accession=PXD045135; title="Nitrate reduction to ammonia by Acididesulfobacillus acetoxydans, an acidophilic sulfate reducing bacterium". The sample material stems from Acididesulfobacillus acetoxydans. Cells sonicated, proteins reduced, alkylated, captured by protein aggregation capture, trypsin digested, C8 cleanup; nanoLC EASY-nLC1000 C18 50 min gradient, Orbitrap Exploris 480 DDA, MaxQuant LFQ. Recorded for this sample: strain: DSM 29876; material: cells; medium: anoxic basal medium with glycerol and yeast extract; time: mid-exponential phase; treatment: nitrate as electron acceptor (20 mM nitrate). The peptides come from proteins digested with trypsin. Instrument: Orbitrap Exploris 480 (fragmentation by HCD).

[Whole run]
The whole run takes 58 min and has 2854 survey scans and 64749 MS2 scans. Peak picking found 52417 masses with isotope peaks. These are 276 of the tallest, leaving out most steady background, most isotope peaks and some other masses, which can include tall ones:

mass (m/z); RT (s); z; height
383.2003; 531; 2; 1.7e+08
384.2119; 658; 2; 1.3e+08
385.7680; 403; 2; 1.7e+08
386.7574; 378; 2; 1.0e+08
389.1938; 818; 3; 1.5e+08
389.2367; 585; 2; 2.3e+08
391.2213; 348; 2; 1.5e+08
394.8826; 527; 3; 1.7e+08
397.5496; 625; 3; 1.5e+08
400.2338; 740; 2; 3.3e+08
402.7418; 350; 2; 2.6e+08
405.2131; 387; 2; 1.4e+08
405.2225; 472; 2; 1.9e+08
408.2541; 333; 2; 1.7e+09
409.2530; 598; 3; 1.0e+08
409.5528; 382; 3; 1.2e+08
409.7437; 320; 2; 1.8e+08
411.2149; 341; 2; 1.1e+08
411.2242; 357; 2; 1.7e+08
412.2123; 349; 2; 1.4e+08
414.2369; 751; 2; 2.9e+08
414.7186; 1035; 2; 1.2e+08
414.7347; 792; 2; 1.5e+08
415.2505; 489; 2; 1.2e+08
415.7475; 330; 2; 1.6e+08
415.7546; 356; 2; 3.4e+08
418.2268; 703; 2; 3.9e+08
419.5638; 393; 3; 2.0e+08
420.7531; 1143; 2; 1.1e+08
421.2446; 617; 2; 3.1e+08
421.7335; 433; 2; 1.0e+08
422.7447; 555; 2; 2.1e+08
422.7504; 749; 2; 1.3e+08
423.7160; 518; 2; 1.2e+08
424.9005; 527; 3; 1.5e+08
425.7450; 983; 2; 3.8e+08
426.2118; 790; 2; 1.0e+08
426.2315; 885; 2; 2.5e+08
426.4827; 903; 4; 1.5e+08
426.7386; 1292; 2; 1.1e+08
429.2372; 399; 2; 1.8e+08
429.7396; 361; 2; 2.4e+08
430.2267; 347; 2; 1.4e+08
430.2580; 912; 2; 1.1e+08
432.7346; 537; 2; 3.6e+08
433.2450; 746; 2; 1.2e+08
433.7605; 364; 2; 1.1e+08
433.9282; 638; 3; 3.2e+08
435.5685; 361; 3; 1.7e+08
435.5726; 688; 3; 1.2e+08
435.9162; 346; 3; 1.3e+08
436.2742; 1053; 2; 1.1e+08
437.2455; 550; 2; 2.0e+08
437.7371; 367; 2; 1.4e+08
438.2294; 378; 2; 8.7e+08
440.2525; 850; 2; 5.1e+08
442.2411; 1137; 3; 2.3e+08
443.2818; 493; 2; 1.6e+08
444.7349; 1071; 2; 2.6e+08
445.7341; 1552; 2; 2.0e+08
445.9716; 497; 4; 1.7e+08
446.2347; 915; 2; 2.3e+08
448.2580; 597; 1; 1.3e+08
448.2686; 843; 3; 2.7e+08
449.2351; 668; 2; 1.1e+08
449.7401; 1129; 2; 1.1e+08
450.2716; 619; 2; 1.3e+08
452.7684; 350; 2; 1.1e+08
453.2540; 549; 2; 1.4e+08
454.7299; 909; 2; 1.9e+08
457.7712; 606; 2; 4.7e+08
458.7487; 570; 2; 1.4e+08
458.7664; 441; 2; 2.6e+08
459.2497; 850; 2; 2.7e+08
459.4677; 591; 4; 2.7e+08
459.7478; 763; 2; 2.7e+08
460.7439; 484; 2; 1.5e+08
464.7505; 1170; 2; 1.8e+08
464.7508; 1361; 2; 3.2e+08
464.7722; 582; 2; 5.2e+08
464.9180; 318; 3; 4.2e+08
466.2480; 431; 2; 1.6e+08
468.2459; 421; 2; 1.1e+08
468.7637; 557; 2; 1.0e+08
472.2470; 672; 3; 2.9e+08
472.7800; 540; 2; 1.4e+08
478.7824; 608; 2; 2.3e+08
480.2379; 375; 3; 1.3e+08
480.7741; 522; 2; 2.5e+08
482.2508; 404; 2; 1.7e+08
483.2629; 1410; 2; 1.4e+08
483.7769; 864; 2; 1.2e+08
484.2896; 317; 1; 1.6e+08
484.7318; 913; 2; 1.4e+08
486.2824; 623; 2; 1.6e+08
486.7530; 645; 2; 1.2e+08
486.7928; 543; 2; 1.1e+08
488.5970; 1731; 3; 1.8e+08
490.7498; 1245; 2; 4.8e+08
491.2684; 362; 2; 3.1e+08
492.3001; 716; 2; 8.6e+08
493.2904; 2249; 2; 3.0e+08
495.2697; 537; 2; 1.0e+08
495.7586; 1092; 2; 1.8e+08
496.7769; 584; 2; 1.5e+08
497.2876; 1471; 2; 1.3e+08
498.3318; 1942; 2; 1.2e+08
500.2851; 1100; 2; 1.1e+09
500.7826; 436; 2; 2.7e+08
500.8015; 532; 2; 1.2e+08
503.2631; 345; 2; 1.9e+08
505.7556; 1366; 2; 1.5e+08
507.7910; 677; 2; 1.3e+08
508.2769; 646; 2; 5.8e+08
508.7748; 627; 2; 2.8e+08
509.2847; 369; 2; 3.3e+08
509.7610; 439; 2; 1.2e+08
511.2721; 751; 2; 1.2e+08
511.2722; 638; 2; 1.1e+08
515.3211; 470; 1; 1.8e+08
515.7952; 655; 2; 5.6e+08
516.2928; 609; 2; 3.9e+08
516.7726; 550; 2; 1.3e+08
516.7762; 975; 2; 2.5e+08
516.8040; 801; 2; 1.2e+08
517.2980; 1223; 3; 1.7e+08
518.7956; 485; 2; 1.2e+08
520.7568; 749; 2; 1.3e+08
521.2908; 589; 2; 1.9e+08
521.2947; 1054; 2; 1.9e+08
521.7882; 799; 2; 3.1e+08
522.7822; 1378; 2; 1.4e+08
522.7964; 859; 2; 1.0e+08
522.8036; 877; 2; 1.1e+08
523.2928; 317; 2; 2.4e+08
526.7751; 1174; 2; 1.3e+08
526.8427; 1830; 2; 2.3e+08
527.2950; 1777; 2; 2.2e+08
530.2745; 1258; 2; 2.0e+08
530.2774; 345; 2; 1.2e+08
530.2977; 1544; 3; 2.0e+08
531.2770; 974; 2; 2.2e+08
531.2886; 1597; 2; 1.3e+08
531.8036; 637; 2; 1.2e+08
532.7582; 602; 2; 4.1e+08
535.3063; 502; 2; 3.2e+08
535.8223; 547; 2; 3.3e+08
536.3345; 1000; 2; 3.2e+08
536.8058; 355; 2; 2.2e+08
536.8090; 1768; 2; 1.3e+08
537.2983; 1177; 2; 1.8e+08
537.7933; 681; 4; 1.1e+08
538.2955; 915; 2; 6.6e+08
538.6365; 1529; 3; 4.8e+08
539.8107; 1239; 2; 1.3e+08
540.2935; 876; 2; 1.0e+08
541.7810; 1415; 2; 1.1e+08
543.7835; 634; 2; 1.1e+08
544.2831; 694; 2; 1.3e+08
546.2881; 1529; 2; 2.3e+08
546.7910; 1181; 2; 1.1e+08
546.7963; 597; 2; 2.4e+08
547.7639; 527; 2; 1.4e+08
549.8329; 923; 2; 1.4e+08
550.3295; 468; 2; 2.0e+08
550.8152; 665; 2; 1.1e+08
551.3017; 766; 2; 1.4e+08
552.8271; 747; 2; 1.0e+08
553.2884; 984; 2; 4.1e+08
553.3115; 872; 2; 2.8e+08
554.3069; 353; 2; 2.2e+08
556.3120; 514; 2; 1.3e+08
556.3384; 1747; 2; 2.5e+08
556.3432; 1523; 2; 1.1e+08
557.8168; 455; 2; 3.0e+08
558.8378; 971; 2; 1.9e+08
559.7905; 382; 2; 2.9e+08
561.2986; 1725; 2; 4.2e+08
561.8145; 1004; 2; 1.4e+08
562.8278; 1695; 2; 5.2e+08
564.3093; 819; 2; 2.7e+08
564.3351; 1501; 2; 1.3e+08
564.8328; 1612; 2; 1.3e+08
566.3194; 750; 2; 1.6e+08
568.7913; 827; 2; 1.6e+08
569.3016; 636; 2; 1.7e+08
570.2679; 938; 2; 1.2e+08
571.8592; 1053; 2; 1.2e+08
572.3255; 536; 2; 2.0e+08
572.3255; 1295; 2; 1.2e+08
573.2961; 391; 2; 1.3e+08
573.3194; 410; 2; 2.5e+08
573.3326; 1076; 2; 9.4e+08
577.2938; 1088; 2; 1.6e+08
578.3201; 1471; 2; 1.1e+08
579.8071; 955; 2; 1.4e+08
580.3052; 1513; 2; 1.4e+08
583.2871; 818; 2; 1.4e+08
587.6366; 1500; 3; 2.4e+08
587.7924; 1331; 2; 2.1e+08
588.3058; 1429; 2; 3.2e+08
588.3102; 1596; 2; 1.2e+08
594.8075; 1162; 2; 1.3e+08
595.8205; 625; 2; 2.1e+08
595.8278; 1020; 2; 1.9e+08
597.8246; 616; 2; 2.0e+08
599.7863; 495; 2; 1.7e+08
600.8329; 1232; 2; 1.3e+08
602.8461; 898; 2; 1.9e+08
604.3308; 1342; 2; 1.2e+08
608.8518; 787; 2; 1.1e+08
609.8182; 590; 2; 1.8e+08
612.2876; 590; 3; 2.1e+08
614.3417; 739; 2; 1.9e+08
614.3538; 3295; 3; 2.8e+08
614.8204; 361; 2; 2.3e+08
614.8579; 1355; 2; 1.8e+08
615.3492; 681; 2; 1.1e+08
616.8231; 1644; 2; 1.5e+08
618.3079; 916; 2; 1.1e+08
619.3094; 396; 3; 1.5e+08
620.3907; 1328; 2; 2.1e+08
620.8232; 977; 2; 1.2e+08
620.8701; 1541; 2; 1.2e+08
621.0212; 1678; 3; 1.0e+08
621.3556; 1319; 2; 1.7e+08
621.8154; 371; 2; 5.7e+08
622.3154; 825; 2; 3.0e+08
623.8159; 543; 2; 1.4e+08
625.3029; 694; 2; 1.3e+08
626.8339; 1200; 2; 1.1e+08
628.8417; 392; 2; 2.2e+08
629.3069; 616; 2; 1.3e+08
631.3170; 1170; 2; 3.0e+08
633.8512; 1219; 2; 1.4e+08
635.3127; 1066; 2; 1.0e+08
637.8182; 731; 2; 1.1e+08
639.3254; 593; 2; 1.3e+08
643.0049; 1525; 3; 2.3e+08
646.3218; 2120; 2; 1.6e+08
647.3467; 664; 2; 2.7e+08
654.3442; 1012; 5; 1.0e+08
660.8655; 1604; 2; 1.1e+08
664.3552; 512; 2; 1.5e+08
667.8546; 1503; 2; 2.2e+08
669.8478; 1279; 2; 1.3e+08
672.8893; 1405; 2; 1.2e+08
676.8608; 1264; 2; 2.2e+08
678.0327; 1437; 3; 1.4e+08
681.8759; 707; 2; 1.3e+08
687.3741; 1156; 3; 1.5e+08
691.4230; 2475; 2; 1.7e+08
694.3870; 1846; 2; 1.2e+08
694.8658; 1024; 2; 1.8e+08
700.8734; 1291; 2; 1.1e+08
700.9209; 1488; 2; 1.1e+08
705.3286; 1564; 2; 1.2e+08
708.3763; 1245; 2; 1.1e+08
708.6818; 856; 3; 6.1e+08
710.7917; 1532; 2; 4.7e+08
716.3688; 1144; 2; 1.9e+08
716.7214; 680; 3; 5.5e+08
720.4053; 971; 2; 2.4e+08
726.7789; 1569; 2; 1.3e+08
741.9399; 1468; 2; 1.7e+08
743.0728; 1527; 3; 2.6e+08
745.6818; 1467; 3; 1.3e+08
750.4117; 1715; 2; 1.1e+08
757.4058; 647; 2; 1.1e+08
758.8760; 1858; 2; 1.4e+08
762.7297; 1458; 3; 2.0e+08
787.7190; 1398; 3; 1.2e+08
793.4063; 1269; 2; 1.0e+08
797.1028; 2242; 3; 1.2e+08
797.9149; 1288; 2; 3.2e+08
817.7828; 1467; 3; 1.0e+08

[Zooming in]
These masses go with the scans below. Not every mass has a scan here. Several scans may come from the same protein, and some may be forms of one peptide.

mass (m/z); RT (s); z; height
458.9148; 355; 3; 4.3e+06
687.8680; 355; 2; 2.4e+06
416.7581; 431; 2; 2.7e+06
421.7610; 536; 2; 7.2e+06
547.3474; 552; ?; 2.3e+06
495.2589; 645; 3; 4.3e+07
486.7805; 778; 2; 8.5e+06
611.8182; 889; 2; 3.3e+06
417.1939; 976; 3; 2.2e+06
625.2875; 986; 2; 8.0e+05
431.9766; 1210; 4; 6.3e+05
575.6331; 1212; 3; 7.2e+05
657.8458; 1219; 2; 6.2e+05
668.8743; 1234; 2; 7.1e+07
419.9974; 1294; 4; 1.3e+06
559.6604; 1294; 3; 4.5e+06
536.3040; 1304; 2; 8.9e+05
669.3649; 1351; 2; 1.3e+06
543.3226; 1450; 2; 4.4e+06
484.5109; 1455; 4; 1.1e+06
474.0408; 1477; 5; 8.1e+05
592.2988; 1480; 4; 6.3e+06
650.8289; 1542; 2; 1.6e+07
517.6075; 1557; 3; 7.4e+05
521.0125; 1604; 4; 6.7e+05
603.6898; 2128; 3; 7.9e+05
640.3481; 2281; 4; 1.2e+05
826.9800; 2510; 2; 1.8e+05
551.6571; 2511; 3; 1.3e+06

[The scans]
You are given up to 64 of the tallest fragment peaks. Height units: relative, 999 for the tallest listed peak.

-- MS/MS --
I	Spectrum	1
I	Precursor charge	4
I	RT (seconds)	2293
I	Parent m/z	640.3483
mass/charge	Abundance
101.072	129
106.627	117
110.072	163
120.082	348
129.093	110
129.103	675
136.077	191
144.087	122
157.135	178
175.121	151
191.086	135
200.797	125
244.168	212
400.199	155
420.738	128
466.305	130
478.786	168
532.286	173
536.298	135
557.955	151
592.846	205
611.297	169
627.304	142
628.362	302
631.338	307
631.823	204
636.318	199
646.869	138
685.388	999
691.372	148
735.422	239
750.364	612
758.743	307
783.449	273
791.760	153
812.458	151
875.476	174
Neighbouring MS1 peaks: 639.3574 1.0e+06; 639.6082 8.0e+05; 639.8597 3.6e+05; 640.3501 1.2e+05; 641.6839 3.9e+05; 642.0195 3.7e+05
Best candidate: QVHIASEGNGPVNALDQALREALR
Match confidence: 90%
Annotation:
175.121 → y1
478.786 → y8++
536.298 → y9++
592.846 → y10++
628.362 → y11++
685.388 → y12++
783.449 → y14++
532.286 → b5-NH3
101.072 → a1
110.072 → immonium H

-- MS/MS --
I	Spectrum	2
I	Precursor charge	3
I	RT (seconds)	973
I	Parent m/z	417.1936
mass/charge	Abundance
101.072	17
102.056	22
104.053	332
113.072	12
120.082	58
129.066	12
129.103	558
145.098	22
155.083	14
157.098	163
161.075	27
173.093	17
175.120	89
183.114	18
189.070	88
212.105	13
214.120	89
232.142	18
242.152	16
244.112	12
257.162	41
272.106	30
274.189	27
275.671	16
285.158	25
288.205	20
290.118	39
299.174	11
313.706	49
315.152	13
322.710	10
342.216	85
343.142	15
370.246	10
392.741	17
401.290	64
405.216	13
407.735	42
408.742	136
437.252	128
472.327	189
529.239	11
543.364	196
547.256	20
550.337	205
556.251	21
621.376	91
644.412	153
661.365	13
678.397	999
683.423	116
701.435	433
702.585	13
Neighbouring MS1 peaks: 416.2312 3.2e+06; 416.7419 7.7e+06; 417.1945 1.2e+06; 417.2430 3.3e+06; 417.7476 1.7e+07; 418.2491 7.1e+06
Best candidate: VHDFGFEGEGR
Match confidence: 90%
Annotation:
175.120 → y1
232.142 → y2
547.256 → y5
556.251 → b5
529.239 → y5-H2O
102.056 → immonium E
120.082 → immonium F
Likely interfering peptide: MGTAALLR/2 at m/z 416.74, with b2 189.070, y2 288.205, b3 290.118, y3 401.290, y4 472.327, y5 543.364, y6 644.412, y7 701.435

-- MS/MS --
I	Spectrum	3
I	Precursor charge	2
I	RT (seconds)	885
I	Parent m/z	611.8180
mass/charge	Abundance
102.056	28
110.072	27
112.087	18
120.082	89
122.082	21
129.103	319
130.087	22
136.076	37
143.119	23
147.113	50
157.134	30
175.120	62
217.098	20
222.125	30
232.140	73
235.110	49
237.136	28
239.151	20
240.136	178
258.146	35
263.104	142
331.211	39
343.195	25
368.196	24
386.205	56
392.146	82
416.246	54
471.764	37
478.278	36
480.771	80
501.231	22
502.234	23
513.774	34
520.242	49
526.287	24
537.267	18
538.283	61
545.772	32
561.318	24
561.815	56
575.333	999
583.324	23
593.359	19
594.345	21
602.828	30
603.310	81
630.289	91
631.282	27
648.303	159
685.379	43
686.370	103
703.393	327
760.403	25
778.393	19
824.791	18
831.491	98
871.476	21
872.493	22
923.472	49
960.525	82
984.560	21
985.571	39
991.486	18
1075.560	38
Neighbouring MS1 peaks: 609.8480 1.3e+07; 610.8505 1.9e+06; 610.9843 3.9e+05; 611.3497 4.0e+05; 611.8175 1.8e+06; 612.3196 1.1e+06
Best candidate: FDEKQPFVGR
Match confidence: 99%
Annotation:
175.120 → y1
232.140 → y2
331.211 → y3
478.278 → y4
575.333 → y5
703.393 → y6
831.491 → y7
416.246 → y7++
960.525 → y8
480.771 → y8++
1075.560 → y9
538.283 → y9++
263.104 → b2
392.146 → b3
520.242 → b4
648.303 → b5
991.486 → b8
686.370 → y6-NH3
471.764 → y8-H2O++
502.234 → b4-H2O
630.289 → b5-H2O
631.282 → b5-NH3
235.110 → a2
603.310 → precursor-NH3++
240.136 → internal EK-H2O
258.146 → internal EK
368.196 → internal EKQ-H2O
386.205 → internal EKQ
501.231 → internal DEKQ
102.056 → immonium E
112.087 → immonium R-NH3
120.082 → immonium F

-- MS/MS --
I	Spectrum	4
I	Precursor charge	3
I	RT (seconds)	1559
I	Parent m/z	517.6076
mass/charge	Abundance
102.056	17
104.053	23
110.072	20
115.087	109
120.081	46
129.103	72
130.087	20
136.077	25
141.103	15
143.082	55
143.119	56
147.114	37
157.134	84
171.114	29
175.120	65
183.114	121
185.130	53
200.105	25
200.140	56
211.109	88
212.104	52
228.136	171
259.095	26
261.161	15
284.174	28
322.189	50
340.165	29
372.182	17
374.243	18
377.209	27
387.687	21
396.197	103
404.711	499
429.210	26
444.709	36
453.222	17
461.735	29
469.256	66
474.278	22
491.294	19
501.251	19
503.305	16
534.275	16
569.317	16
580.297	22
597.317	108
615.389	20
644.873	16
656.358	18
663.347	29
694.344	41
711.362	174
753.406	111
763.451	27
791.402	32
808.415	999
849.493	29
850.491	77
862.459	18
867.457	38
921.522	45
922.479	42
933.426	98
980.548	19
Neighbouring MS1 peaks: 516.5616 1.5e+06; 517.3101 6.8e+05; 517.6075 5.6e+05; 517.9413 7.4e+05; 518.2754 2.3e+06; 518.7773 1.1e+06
Best candidate: AAGLEELNPSVWHK
Match confidence: 90%
Annotation:
147.114 → y1
284.174 → y2
569.317 → y4
656.358 → y5
753.406 → y6
377.209 → y6++
867.457 → y7
980.548 → y8
143.082 → b2
200.105 → b3
129.103 → y1-H2O
130.087 → y1-NH3
453.222 → y3-NH3
694.344 → b13-NH3++
115.087 → a2
102.056 → immonium E
110.072 → immonium H
Likely interfering peptide: LNPNQFFR/2 at m/z 518.27, with y1 175.120, b2 228.136, y2 322.189, y3 469.256, y4 597.317, y5 711.362, y6 808.415

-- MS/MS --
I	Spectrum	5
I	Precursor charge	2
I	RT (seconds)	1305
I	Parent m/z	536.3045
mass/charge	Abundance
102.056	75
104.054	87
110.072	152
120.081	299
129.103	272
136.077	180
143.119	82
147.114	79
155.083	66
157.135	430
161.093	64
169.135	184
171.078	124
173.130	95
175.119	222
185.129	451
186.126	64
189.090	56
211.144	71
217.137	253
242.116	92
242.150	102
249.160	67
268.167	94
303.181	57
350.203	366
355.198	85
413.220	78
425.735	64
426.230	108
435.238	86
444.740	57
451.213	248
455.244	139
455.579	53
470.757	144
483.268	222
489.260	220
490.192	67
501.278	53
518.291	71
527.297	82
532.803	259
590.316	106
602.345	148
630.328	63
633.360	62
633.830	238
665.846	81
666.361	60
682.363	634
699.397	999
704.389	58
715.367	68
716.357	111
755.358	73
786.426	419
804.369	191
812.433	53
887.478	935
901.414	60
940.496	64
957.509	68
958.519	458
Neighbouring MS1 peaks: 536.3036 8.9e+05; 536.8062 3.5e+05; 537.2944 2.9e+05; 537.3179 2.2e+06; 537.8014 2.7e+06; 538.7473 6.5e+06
Best candidate: IATSPLWQR
Match confidence: 99%
Annotation:
175.119 → y1
303.181 → y2
489.260 → y3
602.345 → y4
699.397 → y5
350.203 → y5++
786.426 → y6
887.478 → y7
958.519 → y8
185.129 → b2
435.238 → y7-H2O++
940.496 → y8-H2O
470.757 → y8-H2O++
268.167 → b3-H2O
355.198 → b4-H2O
157.135 → a2
527.297 → precursor-H2O++
161.093 → internal TS-CO
171.078 → internal TS-H2O
189.090 → internal TS
211.144 → internal PL

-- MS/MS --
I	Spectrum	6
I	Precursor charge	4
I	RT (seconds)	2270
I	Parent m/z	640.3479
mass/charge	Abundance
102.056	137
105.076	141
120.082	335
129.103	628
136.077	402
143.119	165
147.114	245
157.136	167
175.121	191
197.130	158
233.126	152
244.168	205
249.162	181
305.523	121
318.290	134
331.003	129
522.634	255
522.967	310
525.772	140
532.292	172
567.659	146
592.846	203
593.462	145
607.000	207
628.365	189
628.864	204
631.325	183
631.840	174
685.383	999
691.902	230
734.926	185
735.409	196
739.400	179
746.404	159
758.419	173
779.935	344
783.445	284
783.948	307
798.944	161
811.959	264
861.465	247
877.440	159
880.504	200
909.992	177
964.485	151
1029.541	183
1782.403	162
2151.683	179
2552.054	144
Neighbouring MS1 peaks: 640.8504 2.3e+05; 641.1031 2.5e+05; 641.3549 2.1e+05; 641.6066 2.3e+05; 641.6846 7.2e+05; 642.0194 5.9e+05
Same precursor as scan 1 and at about the same time. The peaks in common include scan 1's y1, y10++, y11++, y12++ and y14++.
Best candidate: QVHIASEGNGPVNALDQALREALR
Match confidence: 90%
Annotation:
175.121 → y1
592.846 → y10++
628.365 → y11++
685.383 → y12++
734.926 → y13++
783.445 → y14++
522.634 → y14+++
811.959 → y15++
532.292 → b5-NH3
102.056 → immonium E
522.967 → y14+++ iso1
628.864 → y11++ iso1
783.948 → y14++ iso1

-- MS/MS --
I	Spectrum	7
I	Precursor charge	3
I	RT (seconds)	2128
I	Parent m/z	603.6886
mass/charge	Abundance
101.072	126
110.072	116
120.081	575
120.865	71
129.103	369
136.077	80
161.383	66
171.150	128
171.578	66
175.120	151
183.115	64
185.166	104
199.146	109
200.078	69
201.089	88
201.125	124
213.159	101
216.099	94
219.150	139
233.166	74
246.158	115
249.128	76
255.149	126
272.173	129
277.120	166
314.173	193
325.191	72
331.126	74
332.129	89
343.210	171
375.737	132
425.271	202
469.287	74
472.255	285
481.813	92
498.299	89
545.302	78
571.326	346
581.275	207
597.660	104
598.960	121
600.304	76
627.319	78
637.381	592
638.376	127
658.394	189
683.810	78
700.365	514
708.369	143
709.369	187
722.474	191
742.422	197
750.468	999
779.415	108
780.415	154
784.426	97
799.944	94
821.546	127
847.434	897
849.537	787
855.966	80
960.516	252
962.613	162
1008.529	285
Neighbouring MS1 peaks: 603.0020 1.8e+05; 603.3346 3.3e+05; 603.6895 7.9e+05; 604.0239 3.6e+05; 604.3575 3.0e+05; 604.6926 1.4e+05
Best candidate: RQLAPAIVLFEVEAPR
Match confidence: 99%
Annotation:
175.120 → y1
272.173 → y2
343.210 → y3
472.255 → y4
571.326 → y5
700.365 → y6
847.434 → y7
960.516 → y8
469.287 → b4
637.381 → b6
750.468 → b7
375.737 → b7++
849.537 → b8
425.271 → b8++
962.613 → b9
481.813 → b9++
255.149 → y2-NH3
722.474 → a7
185.166 → internal IV-CO
201.089 → internal EA
213.159 → internal IV
277.120 → internal FE
101.072 → immonium Q
120.081 → immonium F

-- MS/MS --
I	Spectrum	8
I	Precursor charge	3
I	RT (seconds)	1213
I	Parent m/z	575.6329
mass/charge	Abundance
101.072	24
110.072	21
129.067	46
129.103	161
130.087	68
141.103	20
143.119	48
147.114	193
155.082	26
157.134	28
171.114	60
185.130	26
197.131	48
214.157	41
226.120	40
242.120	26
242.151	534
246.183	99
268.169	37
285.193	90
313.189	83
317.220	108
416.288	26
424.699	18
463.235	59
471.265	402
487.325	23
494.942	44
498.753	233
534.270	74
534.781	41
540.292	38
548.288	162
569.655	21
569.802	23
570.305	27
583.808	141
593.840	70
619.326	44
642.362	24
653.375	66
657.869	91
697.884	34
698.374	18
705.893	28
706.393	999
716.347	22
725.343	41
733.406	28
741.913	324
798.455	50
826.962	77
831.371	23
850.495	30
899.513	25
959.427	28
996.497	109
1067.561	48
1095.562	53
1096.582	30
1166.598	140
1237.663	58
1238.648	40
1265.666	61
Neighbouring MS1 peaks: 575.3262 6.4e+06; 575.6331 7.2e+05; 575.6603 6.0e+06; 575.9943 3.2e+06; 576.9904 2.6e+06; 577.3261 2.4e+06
Best candidate: GYHSTGLDQILAQGHK
Match confidence: 90%
Annotation:
147.114 → y1
540.292 → y5
653.375 → y6
716.347 → b7
831.371 → b8
959.427 → b9
129.103 → y1-H2O
130.087 → y1-NH3
101.072 → immonium Q
110.072 → immonium H
Likely interfering peptide: AGLAPQMRPDTVAVAVK/3 at m/z 575.33, with b2 129.067, b3 242.151, y2 246.183, b4 313.189, y3 317.220, y4 416.288, y5 487.325

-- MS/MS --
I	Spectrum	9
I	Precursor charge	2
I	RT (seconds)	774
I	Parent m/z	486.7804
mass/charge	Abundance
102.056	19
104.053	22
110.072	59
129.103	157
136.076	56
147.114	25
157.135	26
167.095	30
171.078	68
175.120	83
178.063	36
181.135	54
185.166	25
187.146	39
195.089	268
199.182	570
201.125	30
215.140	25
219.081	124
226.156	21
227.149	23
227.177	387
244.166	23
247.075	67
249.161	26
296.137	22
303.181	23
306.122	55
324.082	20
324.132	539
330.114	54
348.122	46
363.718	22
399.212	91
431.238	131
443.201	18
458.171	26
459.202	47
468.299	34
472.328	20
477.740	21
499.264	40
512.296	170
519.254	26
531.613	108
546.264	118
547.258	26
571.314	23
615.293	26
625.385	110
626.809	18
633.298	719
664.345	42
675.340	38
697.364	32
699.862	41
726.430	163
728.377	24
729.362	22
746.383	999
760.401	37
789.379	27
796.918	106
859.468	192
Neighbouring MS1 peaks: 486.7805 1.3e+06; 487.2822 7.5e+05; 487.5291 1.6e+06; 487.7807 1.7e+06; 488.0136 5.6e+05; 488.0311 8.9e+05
Best candidate: ILISDQAGR
Match confidence: 99%
Annotation:
175.120 → y1
303.181 → y3
431.238 → y4
546.264 → y5
633.298 → y6
746.383 → y7
859.468 → y8
227.177 → b2
615.293 → y6-H2O
728.377 → y7-H2O
729.362 → y7-NH3
199.182 → a2
201.125 → internal IS

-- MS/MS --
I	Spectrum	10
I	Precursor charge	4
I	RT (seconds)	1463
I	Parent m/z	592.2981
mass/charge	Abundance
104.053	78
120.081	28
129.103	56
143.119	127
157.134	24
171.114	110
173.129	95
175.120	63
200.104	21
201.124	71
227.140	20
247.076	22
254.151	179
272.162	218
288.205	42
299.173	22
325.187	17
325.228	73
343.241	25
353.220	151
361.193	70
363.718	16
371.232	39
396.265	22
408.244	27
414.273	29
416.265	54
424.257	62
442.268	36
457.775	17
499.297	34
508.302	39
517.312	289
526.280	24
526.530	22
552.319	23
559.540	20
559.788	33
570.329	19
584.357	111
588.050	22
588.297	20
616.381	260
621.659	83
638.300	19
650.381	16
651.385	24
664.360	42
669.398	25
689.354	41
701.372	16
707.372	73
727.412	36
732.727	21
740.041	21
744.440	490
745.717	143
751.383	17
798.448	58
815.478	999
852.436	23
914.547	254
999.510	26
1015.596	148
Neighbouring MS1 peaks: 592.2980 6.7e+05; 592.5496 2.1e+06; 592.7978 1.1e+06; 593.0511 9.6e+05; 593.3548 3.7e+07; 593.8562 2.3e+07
Best candidate: MDEKSERIPLTVMDFNRER
Match confidence: 90%
Annotation:
175.120 → y1
361.193 → y5++
689.354 → y11++
621.659 → y15+++
664.360 → y16+++
707.372 → y17+++
745.717 → y18+++
559.540 → y18++++
247.076 → b2
104.053 → immonium M
120.081 → immonium F
559.788 → y18++++ iso1
Likely interfering peptide: ALFTLTSSESK/2 at m/z 592.32, with y6 638.300, y7 751.383, y8 852.436, y9 999.510

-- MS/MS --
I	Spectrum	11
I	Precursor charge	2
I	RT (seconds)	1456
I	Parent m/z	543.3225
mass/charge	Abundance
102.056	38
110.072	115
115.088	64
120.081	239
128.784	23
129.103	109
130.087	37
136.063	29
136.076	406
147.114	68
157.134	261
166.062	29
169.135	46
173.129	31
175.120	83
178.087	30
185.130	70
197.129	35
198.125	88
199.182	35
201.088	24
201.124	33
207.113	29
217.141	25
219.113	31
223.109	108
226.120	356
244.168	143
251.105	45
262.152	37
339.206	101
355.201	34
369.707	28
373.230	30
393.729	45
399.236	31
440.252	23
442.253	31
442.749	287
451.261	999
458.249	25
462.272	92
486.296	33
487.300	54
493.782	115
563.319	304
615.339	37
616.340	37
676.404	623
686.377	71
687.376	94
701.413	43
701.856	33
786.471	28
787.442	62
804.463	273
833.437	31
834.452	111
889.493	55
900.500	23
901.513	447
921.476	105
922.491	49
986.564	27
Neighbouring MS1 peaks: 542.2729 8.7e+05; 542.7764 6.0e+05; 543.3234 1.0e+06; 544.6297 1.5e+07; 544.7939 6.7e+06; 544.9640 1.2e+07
Best candidate: ALPQLTSLSR
Match confidence: 99%
Annotation:
175.120 → y1
262.152 → y2
462.272 → y4
563.319 → y5
676.404 → y6
804.463 → y7
901.513 → y8
451.261 → y8++
185.130 → b2
787.442 → y7-NH3
393.729 → y7-H2O++
442.253 → y8-H2O++
442.749 → y8-NH3++
157.134 → a2
173.129 → internal SL-CO
198.125 → internal PQ-CO
201.124 → internal SL
226.120 → internal PQ
339.206 → internal LPQ
440.252 → internal PQLT

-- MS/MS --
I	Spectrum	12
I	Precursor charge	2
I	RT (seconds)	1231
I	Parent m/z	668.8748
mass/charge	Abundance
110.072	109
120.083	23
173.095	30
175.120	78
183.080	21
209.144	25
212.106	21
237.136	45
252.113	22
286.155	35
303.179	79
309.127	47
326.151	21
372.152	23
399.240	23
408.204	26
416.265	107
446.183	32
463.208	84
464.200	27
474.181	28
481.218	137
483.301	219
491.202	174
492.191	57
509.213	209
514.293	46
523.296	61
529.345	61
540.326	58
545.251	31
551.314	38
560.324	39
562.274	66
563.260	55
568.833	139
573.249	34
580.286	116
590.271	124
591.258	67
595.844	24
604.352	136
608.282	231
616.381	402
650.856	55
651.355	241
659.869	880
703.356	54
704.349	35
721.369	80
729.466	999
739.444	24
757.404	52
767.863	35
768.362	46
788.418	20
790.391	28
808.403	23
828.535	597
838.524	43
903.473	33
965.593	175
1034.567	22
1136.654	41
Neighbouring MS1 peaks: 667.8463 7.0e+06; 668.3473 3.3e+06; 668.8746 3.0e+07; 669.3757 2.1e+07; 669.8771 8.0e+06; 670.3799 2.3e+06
Best candidate: EAGNHVISILGAR
Match confidence: 99%
Annotation:
175.120 → y1
303.179 → y3
416.265 → y4
529.345 → y5
616.381 → y6
729.466 → y7
828.535 → y8
965.593 → y9
483.301 → y9++
540.326 → y10++
1136.654 → y11
568.833 → y11++
604.352 → y12++
372.152 → b4
509.213 → b5
608.282 → b6
721.369 → b7
808.403 → b8
1034.567 → b10
286.155 → y3-NH3
399.240 → y4-NH3
560.324 → y11-NH3++
595.844 → y12-NH3++
183.080 → b2-H2O
491.202 → b5-H2O
492.191 → b5-NH3
590.271 → b6-H2O
591.258 → b6-NH3
703.356 → b7-H2O
790.391 → b8-H2O
903.473 → b9-H2O
173.095 → a2
481.218 → a5
580.286 → a6
659.869 → precursor-H2O++
237.136 → internal HV
408.204 → internal GNHV
110.072 → immonium H

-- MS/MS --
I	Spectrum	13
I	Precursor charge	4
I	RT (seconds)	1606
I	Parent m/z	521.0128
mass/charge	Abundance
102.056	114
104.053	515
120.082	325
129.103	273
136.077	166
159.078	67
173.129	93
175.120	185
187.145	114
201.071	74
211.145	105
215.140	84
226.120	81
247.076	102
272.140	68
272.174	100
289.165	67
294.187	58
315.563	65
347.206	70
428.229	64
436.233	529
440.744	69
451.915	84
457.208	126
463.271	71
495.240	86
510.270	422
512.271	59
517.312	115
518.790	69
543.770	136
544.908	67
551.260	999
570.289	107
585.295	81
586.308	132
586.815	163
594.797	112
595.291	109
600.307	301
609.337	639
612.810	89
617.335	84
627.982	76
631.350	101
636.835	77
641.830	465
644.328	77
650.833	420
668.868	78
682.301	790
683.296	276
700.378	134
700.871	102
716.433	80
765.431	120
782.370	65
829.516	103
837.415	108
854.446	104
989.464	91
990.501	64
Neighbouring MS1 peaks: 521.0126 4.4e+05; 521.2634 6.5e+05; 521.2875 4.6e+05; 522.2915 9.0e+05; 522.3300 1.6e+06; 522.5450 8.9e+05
Best candidate: MDEKSERIPLTVMDFNR
Match confidence: 99%
Annotation:
175.120 → y1
289.165 → y2
436.233 → y3
551.260 → y4
682.301 → y5
247.076 → b2
989.464 → b8
495.240 → b8++
543.770 → b9++
600.307 → b10++
650.833 → b11++
700.378 → b12++
272.140 → y2-NH3
641.830 → b11-H2O++
187.145 → internal LT-CO
211.145 → internal IP
215.140 → internal LT
102.056 → immonium E
104.053 → immonium M
120.082 → immonium F
Likely interfering peptide: AGDNVLINGVVYTAR/3 at m/z 521.29, with y3 347.206, b5 457.208, y4 510.270, b6 570.289, y5 609.337, y7 765.431, b9 854.446

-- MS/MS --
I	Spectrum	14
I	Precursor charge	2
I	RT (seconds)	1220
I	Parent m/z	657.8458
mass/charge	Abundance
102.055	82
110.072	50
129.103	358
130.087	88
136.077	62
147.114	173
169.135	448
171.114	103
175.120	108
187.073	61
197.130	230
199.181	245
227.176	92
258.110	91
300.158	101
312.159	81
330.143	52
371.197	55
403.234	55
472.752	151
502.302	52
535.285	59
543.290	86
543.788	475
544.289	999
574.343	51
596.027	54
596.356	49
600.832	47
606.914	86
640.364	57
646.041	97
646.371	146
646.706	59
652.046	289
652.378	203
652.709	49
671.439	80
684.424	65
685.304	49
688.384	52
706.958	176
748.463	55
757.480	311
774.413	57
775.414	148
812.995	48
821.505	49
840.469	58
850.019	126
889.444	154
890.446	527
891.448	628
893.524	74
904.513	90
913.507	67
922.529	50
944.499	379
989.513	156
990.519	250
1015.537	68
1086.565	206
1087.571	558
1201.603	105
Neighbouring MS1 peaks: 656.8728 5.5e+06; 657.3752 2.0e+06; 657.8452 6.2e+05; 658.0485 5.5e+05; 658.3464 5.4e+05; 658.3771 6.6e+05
Best candidate: IGEAPEESEILK
Match confidence: 90%
Annotation:
147.114 → y1
944.499 → y8
472.752 → y8++
1015.537 → y9
1201.603 → y11
171.114 → b2
300.158 → b3
371.197 → b4
129.103 → y1-H2O
130.087 → y1-NH3
102.055 → immonium E
Likely interfering peptide: LLPVDSNAVVER/2 at m/z 656.37, with y1 175.120, b2 227.176, y3 403.234, y4 502.302, y7 774.413, y8 889.444

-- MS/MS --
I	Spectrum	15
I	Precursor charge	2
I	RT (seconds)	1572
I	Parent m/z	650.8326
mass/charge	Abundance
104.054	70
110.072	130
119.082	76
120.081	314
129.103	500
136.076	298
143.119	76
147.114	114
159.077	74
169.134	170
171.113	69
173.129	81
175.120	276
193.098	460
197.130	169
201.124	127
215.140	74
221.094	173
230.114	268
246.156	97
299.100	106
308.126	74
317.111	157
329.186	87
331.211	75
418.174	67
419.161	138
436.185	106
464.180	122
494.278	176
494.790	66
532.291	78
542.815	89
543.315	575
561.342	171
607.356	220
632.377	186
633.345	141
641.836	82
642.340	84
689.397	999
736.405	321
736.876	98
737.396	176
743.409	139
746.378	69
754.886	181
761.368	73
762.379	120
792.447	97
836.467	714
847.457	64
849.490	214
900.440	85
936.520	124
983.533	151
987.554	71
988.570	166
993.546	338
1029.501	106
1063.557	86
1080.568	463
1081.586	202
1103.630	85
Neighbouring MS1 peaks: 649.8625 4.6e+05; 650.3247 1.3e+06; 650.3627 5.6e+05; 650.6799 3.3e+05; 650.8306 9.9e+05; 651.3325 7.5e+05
Best candidate: GYSGSLELYGVR
Match confidence: 99%
Annotation:
175.120 → y1
331.211 → y3
494.278 → y4
607.356 → y5
736.405 → y6
849.490 → y7
936.520 → y8
993.546 → y9
1080.568 → y10
221.094 → b2
308.126 → b3
1063.557 → y10-NH3
193.098 → a2
641.836 → precursor-H2O++
136.076 → immonium Y
642.340 → precursor-H2O++ iso1
Likely interfering peptide: GGSDFFGATTIAR/2 at m/z 650.32, with y2 246.156, b4 317.111, b5 464.180, y5 561.342, y6 632.377, y7 689.397, y8 836.467, y9 983.533

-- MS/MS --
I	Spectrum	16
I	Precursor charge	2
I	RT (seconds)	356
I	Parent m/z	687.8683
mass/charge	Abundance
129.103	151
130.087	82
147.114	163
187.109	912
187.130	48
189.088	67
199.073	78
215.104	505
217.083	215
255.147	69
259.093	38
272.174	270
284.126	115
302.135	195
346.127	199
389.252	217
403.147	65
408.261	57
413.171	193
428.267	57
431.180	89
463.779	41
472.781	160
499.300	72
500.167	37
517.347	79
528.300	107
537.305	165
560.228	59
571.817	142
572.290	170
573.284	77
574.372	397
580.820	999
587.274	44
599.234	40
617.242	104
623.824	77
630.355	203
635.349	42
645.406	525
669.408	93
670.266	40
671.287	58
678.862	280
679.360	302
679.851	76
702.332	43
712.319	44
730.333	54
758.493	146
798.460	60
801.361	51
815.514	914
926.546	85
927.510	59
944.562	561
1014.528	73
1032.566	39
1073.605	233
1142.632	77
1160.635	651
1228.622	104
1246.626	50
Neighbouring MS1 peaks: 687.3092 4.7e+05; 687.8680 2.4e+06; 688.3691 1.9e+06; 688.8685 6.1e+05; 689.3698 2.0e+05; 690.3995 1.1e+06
Best candidate: DVSEEGLAGKGGKK
Match confidence: 99%
Annotation:
147.114 → y1
389.252 → y4
517.347 → y5
574.372 → y6
645.406 → y7
758.493 → y8
815.514 → y9
408.261 → y9++
944.562 → y10
472.781 → y10++
1073.605 → y11
537.305 → y11++
1160.635 → y12
580.820 → y12++
630.355 → y13++
215.104 → b2
302.135 → b3
431.180 → b4
560.228 → b5
617.242 → b6
730.333 → b7
801.361 → b8
1228.622 → b13
129.103 → y1-H2O
130.087 → y1-NH3
926.546 → y10-H2O
463.779 → y10-H2O++
528.300 → y11-H2O++
1142.632 → y12-H2O
571.817 → y12-H2O++
284.126 → b3-H2O
413.171 → b4-H2O
599.234 → b6-H2O
712.319 → b7-H2O
187.109 → a2
702.332 → a7
678.862 → precursor-H2O++
679.360 → precursor-NH3++
189.088 → internal SE-CO
199.073 → internal SE-H2O
217.083 → internal SE
259.093 → internal EE
346.127 → internal SEE
403.147 → internal SEEG

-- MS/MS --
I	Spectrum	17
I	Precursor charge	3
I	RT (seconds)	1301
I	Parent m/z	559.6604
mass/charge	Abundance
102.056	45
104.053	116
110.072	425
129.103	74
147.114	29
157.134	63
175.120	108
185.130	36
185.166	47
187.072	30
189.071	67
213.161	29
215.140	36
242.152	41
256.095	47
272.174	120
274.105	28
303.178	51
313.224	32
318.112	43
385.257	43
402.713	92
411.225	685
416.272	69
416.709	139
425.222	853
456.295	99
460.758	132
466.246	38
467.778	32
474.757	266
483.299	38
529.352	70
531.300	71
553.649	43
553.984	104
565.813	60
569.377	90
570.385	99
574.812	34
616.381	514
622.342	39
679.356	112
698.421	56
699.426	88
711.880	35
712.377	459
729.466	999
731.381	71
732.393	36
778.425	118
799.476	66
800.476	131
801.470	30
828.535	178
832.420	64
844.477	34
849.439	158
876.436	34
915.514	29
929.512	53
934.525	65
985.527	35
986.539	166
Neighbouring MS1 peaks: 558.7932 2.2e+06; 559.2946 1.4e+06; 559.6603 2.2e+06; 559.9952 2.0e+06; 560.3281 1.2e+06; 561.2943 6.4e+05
Against scan 12, this peptide measures about 340.22 Da heavier. The peaks in common include that scan's y1, y3, y5, y6, y7, y8 and y9++. Shifted by that mass: that scan's b4 to 712.377 (b7 here), b5 to 849.439 (b8 here).
Best candidate: ALREAGNHVISILGAR
Match confidence: 99%
Annotation:
175.120 → y1
303.178 → y3
529.352 → y5
616.381 → y6
729.466 → y7
828.535 → y8
483.299 → y9++
185.130 → b2
712.377 → b7
849.439 → b8
425.222 → b8++
474.757 → b9++
531.300 → b10++
574.812 → b11++
416.709 → b8-NH3++
466.246 → b9-NH3++
565.813 → b11-H2O++
157.134 → a2
553.984 → precursor-NH3+++
185.166 → internal VI-CO
213.161 → internal VI
242.152 → internal LGA
102.056 → immonium E
110.072 → immonium H
Likely interfering peptide: MGETELAIPR/2 at m/z 558.79, with b2 189.071, y2 272.174, b3 318.112, y3 385.257, y4 456.295, y5 569.377, y6 698.421, y7 799.476

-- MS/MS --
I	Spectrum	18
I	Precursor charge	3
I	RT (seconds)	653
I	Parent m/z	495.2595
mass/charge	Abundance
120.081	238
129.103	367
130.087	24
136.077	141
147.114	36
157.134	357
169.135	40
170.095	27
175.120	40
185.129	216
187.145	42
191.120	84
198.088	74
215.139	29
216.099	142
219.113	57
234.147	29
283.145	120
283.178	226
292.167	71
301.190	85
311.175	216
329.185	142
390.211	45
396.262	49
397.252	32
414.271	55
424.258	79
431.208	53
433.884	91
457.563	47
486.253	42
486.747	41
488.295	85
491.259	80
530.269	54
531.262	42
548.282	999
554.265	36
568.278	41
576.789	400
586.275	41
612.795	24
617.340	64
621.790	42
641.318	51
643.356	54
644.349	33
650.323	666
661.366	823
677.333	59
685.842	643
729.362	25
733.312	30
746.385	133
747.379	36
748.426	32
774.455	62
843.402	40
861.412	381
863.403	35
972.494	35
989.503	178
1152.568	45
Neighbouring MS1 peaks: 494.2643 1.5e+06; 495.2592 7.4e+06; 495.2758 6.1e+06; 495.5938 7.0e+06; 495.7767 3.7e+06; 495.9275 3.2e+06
Best candidate: LAFYKDEENRAK
Match confidence: 99%
Annotation:
147.114 → y1
488.295 → y4
617.340 → y5
746.385 → y6
861.412 → y7
431.208 → y7++
989.503 → y8
1152.568 → y9
576.789 → y9++
650.323 → y10++
433.884 → y10+++
685.842 → y11++
457.563 → y11+++
185.129 → b2
129.103 → y1-H2O
130.087 → y1-NH3
729.362 → y6-NH3
843.402 → y7-H2O
486.253 → y8-H2O++
486.747 → y8-NH3++
568.278 → y9-NH3++
641.318 → y10-H2O++
677.333 → y11-NH3++
157.134 → a2
191.120 → internal AF-CO
219.113 → internal AF
292.167 → internal YK
554.265 → internal FYKD
120.081 → immonium F
136.077 → immonium Y
Likely interfering peptide: GGTILGTTNR/2 at m/z 495.27, with y1 175.120, b3 216.099, b4 329.185, y3 390.211, y4 491.259, y5 548.282, y6 661.366, y7 774.455

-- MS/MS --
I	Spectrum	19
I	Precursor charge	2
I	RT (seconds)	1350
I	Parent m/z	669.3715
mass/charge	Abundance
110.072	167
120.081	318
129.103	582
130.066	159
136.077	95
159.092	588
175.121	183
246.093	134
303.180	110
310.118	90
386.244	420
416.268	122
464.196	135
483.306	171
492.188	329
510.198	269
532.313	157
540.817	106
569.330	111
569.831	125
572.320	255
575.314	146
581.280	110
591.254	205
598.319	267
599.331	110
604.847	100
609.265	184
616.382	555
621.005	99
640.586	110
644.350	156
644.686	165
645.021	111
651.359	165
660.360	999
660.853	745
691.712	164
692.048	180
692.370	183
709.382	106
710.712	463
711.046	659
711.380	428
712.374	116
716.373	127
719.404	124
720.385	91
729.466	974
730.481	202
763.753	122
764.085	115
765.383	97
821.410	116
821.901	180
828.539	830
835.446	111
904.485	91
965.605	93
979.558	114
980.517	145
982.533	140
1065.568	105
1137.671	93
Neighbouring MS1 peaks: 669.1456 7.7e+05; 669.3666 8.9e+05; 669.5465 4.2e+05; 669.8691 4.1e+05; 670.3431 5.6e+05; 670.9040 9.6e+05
Compared with scan 12, this peptide measures about 0.99 Da heavier. Shared peaks include that scan's y1, y3, y4, y6, y7, y8, y9 and y9++. Moved by the same mass, divided by the ion's charge: that scan's b5 to 510.198, b6 to 609.265, y10++ to 540.817, y11++ to 569.330, y12++ to 604.847.
Best candidate: EAGN(+0.98)HVISILGAR
Match confidence: 90%
Annotation:
175.121 → y1
303.180 → y3
416.268 → y4
616.382 → y6
729.466 → y7
828.539 → y8
965.605 → y9
483.306 → y9++
540.817 → y10++
569.330 → y11++
604.847 → y12++
510.198 → b5
609.265 → b6
532.313 → y10-NH3++
492.188 → b5-H2O
591.254 → b6-H2O
660.360 → precursor-H2O++
660.853 → precursor-NH3++
310.118 → internal GN(+0.98)H
110.072 → immonium H
569.831 → y11++ iso1

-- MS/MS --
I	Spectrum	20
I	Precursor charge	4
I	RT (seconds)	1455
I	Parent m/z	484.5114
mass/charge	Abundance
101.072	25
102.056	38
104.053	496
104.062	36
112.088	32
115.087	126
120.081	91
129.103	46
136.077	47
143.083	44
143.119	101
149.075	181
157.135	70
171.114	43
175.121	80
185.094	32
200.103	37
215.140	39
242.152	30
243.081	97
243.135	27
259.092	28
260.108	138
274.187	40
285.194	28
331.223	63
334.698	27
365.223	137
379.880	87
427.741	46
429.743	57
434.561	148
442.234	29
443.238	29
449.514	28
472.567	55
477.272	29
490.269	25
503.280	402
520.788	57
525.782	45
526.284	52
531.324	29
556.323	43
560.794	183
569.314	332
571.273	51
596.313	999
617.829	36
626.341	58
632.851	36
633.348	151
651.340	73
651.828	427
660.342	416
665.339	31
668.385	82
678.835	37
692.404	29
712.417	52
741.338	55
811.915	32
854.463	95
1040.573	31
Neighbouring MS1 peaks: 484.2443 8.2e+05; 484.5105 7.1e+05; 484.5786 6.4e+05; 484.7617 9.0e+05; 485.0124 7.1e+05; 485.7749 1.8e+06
Relative to scan 4, this peptide measures about 384.22 Da heavier. Recurring here: that scan's b2 and b3. Shifted by that mass, divided by the ion's charge: scan 4's y1 to 531.324 (y4 here), y2 to 668.385 (y5 here), y5 to 1040.573 (y8 here), y6++ to 569.314 (y9++ here).
Best candidate: AAGLEELNPSVWHKEVR
Match confidence: 99%
Annotation:
175.121 → y1
274.187 → y2
531.324 → y4
668.385 → y5
334.698 → y5++
854.463 → y6
427.741 → y6++
477.272 → y7++
1040.573 → y8
520.788 → y8++
569.314 → y9++
379.880 → y9+++
626.341 → y10++
811.915 → y13++
143.083 → b2
200.103 → b3
442.234 → b5
571.273 → b6
560.794 → y9-NH3++
617.829 → y10-NH3++
115.087 → a2
242.152 → internal AGL
102.056 → immonium E
112.088 → immonium R-NH3

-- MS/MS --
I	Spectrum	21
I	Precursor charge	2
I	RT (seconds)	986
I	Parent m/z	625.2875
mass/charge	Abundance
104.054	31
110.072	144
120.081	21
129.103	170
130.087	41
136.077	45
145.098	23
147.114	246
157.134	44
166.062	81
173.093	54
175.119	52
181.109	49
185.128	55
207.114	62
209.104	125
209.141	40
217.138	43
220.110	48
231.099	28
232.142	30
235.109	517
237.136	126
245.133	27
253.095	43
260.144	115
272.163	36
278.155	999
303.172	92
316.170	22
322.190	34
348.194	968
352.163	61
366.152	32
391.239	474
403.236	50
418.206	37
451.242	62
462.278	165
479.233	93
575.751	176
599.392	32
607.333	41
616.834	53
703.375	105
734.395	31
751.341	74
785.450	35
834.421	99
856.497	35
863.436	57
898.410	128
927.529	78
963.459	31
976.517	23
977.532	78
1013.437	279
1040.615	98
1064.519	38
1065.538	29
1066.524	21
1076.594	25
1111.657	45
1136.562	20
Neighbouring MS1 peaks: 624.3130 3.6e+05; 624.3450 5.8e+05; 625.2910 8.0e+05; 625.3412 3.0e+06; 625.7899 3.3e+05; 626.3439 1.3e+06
Best candidate: VHDFGFEGEGR
Match confidence: 99%
Annotation:
175.119 → y1
232.142 → y2
418.206 → y4
751.341 → y7
898.410 → y8
1013.437 → y9
575.751 → y10++
237.136 → b2
352.163 → b3
209.141 → a2
110.072 → immonium H
120.081 → immonium F

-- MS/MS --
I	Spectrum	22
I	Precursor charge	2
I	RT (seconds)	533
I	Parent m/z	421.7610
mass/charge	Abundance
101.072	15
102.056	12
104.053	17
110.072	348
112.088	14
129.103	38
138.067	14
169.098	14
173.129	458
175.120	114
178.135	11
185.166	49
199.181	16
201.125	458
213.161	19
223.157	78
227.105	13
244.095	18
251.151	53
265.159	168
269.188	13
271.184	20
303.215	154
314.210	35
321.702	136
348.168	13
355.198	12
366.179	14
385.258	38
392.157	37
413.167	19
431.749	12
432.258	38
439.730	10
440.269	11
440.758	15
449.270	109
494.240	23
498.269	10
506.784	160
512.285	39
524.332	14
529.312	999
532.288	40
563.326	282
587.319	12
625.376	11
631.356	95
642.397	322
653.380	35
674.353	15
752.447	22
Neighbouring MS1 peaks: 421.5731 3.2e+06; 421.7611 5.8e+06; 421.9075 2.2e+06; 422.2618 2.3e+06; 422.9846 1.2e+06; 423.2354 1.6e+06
Best candidate: SLLPEKR
Match confidence: 99%
Annotation:
175.120 → y1
303.215 → y2
432.258 → y3
529.312 → y4
265.159 → y4++
642.397 → y5
321.702 → y5++
201.125 → b2
314.210 → b3
512.285 → y4-NH3
625.376 → y5-NH3
173.129 → a2
227.105 → internal PE
355.198 → internal PEK
102.056 → immonium E
112.088 → immonium R-NH3

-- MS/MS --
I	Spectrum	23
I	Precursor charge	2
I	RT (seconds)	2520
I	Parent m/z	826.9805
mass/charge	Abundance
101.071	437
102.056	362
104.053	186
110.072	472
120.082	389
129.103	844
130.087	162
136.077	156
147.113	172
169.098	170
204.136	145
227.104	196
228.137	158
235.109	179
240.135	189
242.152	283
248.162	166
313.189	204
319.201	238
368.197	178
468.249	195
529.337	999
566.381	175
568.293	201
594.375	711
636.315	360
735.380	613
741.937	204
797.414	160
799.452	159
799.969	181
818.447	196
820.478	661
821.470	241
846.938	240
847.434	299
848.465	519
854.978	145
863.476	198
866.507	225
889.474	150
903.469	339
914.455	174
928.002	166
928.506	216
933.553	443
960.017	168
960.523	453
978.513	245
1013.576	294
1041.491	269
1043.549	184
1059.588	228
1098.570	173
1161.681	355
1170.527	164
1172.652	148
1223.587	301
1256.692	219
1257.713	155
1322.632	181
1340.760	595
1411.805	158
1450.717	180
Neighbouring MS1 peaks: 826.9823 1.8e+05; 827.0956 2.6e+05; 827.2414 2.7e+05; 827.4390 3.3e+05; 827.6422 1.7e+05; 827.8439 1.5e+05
Against scan 7, this peptide measures about 156.10 Da lighter. Shared peaks include scan 7's y7 and y8. Shifted by that mass: that scan's b4 to 313.189 (b3 here).
Best candidate: QLAPAIVLFEVEAPR
Match confidence: 85%
Annotation:
847.434 → y7
960.523 → y8
1059.588 → y9
1172.652 → y10
1340.760 → y12
1411.805 → y13
242.152 → b2
313.189 → b3
101.071 → a1
102.056 → immonium E
120.082 → immonium F
Likely interfering peptide: LQEHQVLMEDVQKGGLLQETEQDLLDKFSLHPLATK/5 at m/z 827.03, with y1 147.113, y2 248.162, y3 319.201, y5 529.337, b5 636.315, b6 735.380, b7 848.465, y9 1013.576

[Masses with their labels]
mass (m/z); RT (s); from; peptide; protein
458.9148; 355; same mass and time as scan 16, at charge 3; DVSEEGLAGKGGKK; CRISPR associated protein Cas6 (A0A8S0W543)
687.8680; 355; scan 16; DVSEEGLAGKGGKK; CRISPR associated protein Cas6 (A0A8S0W543)
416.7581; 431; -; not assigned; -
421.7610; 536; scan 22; SLLPEKR; Uncharacterized protein (A0A8S0W581)
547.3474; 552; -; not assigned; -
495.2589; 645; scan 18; LAFYKDEENRAK; Cytochrome-c3 hydrogenase, gamma subunit (A0A8S0WPS0)
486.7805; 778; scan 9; ILISDQAGR; Citramalate synthase (A0A8S0VVG6)
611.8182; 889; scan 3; FDEKQPFVGR; Citramalate synthase (A0A8S0VVG6)
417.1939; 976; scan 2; VHDFGFEGEGR; CRISPR associated protein Cas6 (A0A8S0W543)
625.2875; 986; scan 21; VHDFGFEGEGR; CRISPR associated protein Cas6 (A0A8S0W543)
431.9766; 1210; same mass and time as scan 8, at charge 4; GYHSTGLDQILAQGHK; Cytochrome-c3 hydrogenase, gamma subunit (A0A8S0WPS0)
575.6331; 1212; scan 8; GYHSTGLDQILAQGHK; Cytochrome-c3 hydrogenase, gamma subunit (A0A8S0WPS0)
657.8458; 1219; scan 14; IGEAPEESEILK; Citramalate synthase (A0A8S0VVG6)
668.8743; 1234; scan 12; EAGNHVISILGAR; Cytochrome-c3 hydrogenase, gamma subunit (A0A8S0WPS0)
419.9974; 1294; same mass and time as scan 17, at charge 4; ALREAGNHVISILGAR; Cytochrome-c3 hydrogenase, gamma subunit (A0A8S0WPS0)
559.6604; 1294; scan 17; ALREAGNHVISILGAR; Cytochrome-c3 hydrogenase, gamma subunit (A0A8S0WPS0)
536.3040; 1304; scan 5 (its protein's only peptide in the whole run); IATSPLWQR; ABC transporter (A0A8S0Y407) (rests on one peptide)
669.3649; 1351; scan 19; EAGN(+0.98)HVISILGAR; Cytochrome-c3 hydrogenase, gamma subunit (A0A8S0WPS0)
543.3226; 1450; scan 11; ALPQLTSLSR; Citramalate synthase (A0A8S0VVG6)
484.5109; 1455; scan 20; AAGLEELNPSVWHKEVR; CRISPR associated protein Cas6 (A0A8S0W543)
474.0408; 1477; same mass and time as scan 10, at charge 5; MDEKSERIPLTVMDFNRER; Cytochrome-c3 hydrogenase, gamma subunit (A0A8S0WPS0)
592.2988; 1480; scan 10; MDEKSERIPLTVMDFNRER; Cytochrome-c3 hydrogenase, gamma subunit (A0A8S0WPS0)
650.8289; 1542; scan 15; GYSGSLELYGVR; CRISPR associated protein Cas6 (A0A8S0W543)
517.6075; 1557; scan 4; AAGLEELNPSVWHK; CRISPR associated protein Cas6 (A0A8S0W543)
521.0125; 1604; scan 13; MDEKSERIPLTVMDFNR; Cytochrome-c3 hydrogenase, gamma subunit (A0A8S0WPS0)
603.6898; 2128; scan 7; RQLAPAIVLFEVEAPR; Cytochrome-c3 hydrogenase, gamma subunit (A0A8S0WPS0)
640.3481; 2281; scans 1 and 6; QVHIASEGNGPVNALDQALREALR; Citramalate synthase (A0A8S0VVG6)
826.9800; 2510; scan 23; QLAPAIVLFEVEAPR; Cytochrome-c3 hydrogenase, gamma subunit (A0A8S0WPS0)
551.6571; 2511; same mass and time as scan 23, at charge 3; QLAPAIVLFEVEAPR; Cytochrome-c3 hydrogenase, gamma subunit (A0A8S0WPS0)

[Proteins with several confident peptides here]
- Scans 1, 3, 6, 9, 11 and 14: 5 peptides of Citramalate synthase (DEACI_0065, A0A8S0VVG6). These scans cover residues 140-151, 326-335, 345-354, 389-397 and 487-510 of its 585 residues.
- Scans 2, 4, 15, 16, 20 and 21: 5 peptides of CRISPR associated protein Cas6 (DEACI_0128, A0A8S0W543). These scans cover residues 39-49, 186-202, 268-281 and 312-323 of its 351 residues.
- Scans 7, 8, 10, 12, 13, 17, 18, 19 and 23: 8 peptides of Cytochrome-c3 hydrogenase, gamma subunit (DEACI_2508, A0A8S0WPS0). These scans cover residues 10-25, 40-58, 121-136, 167-182 and 259-270 of its 281 residues.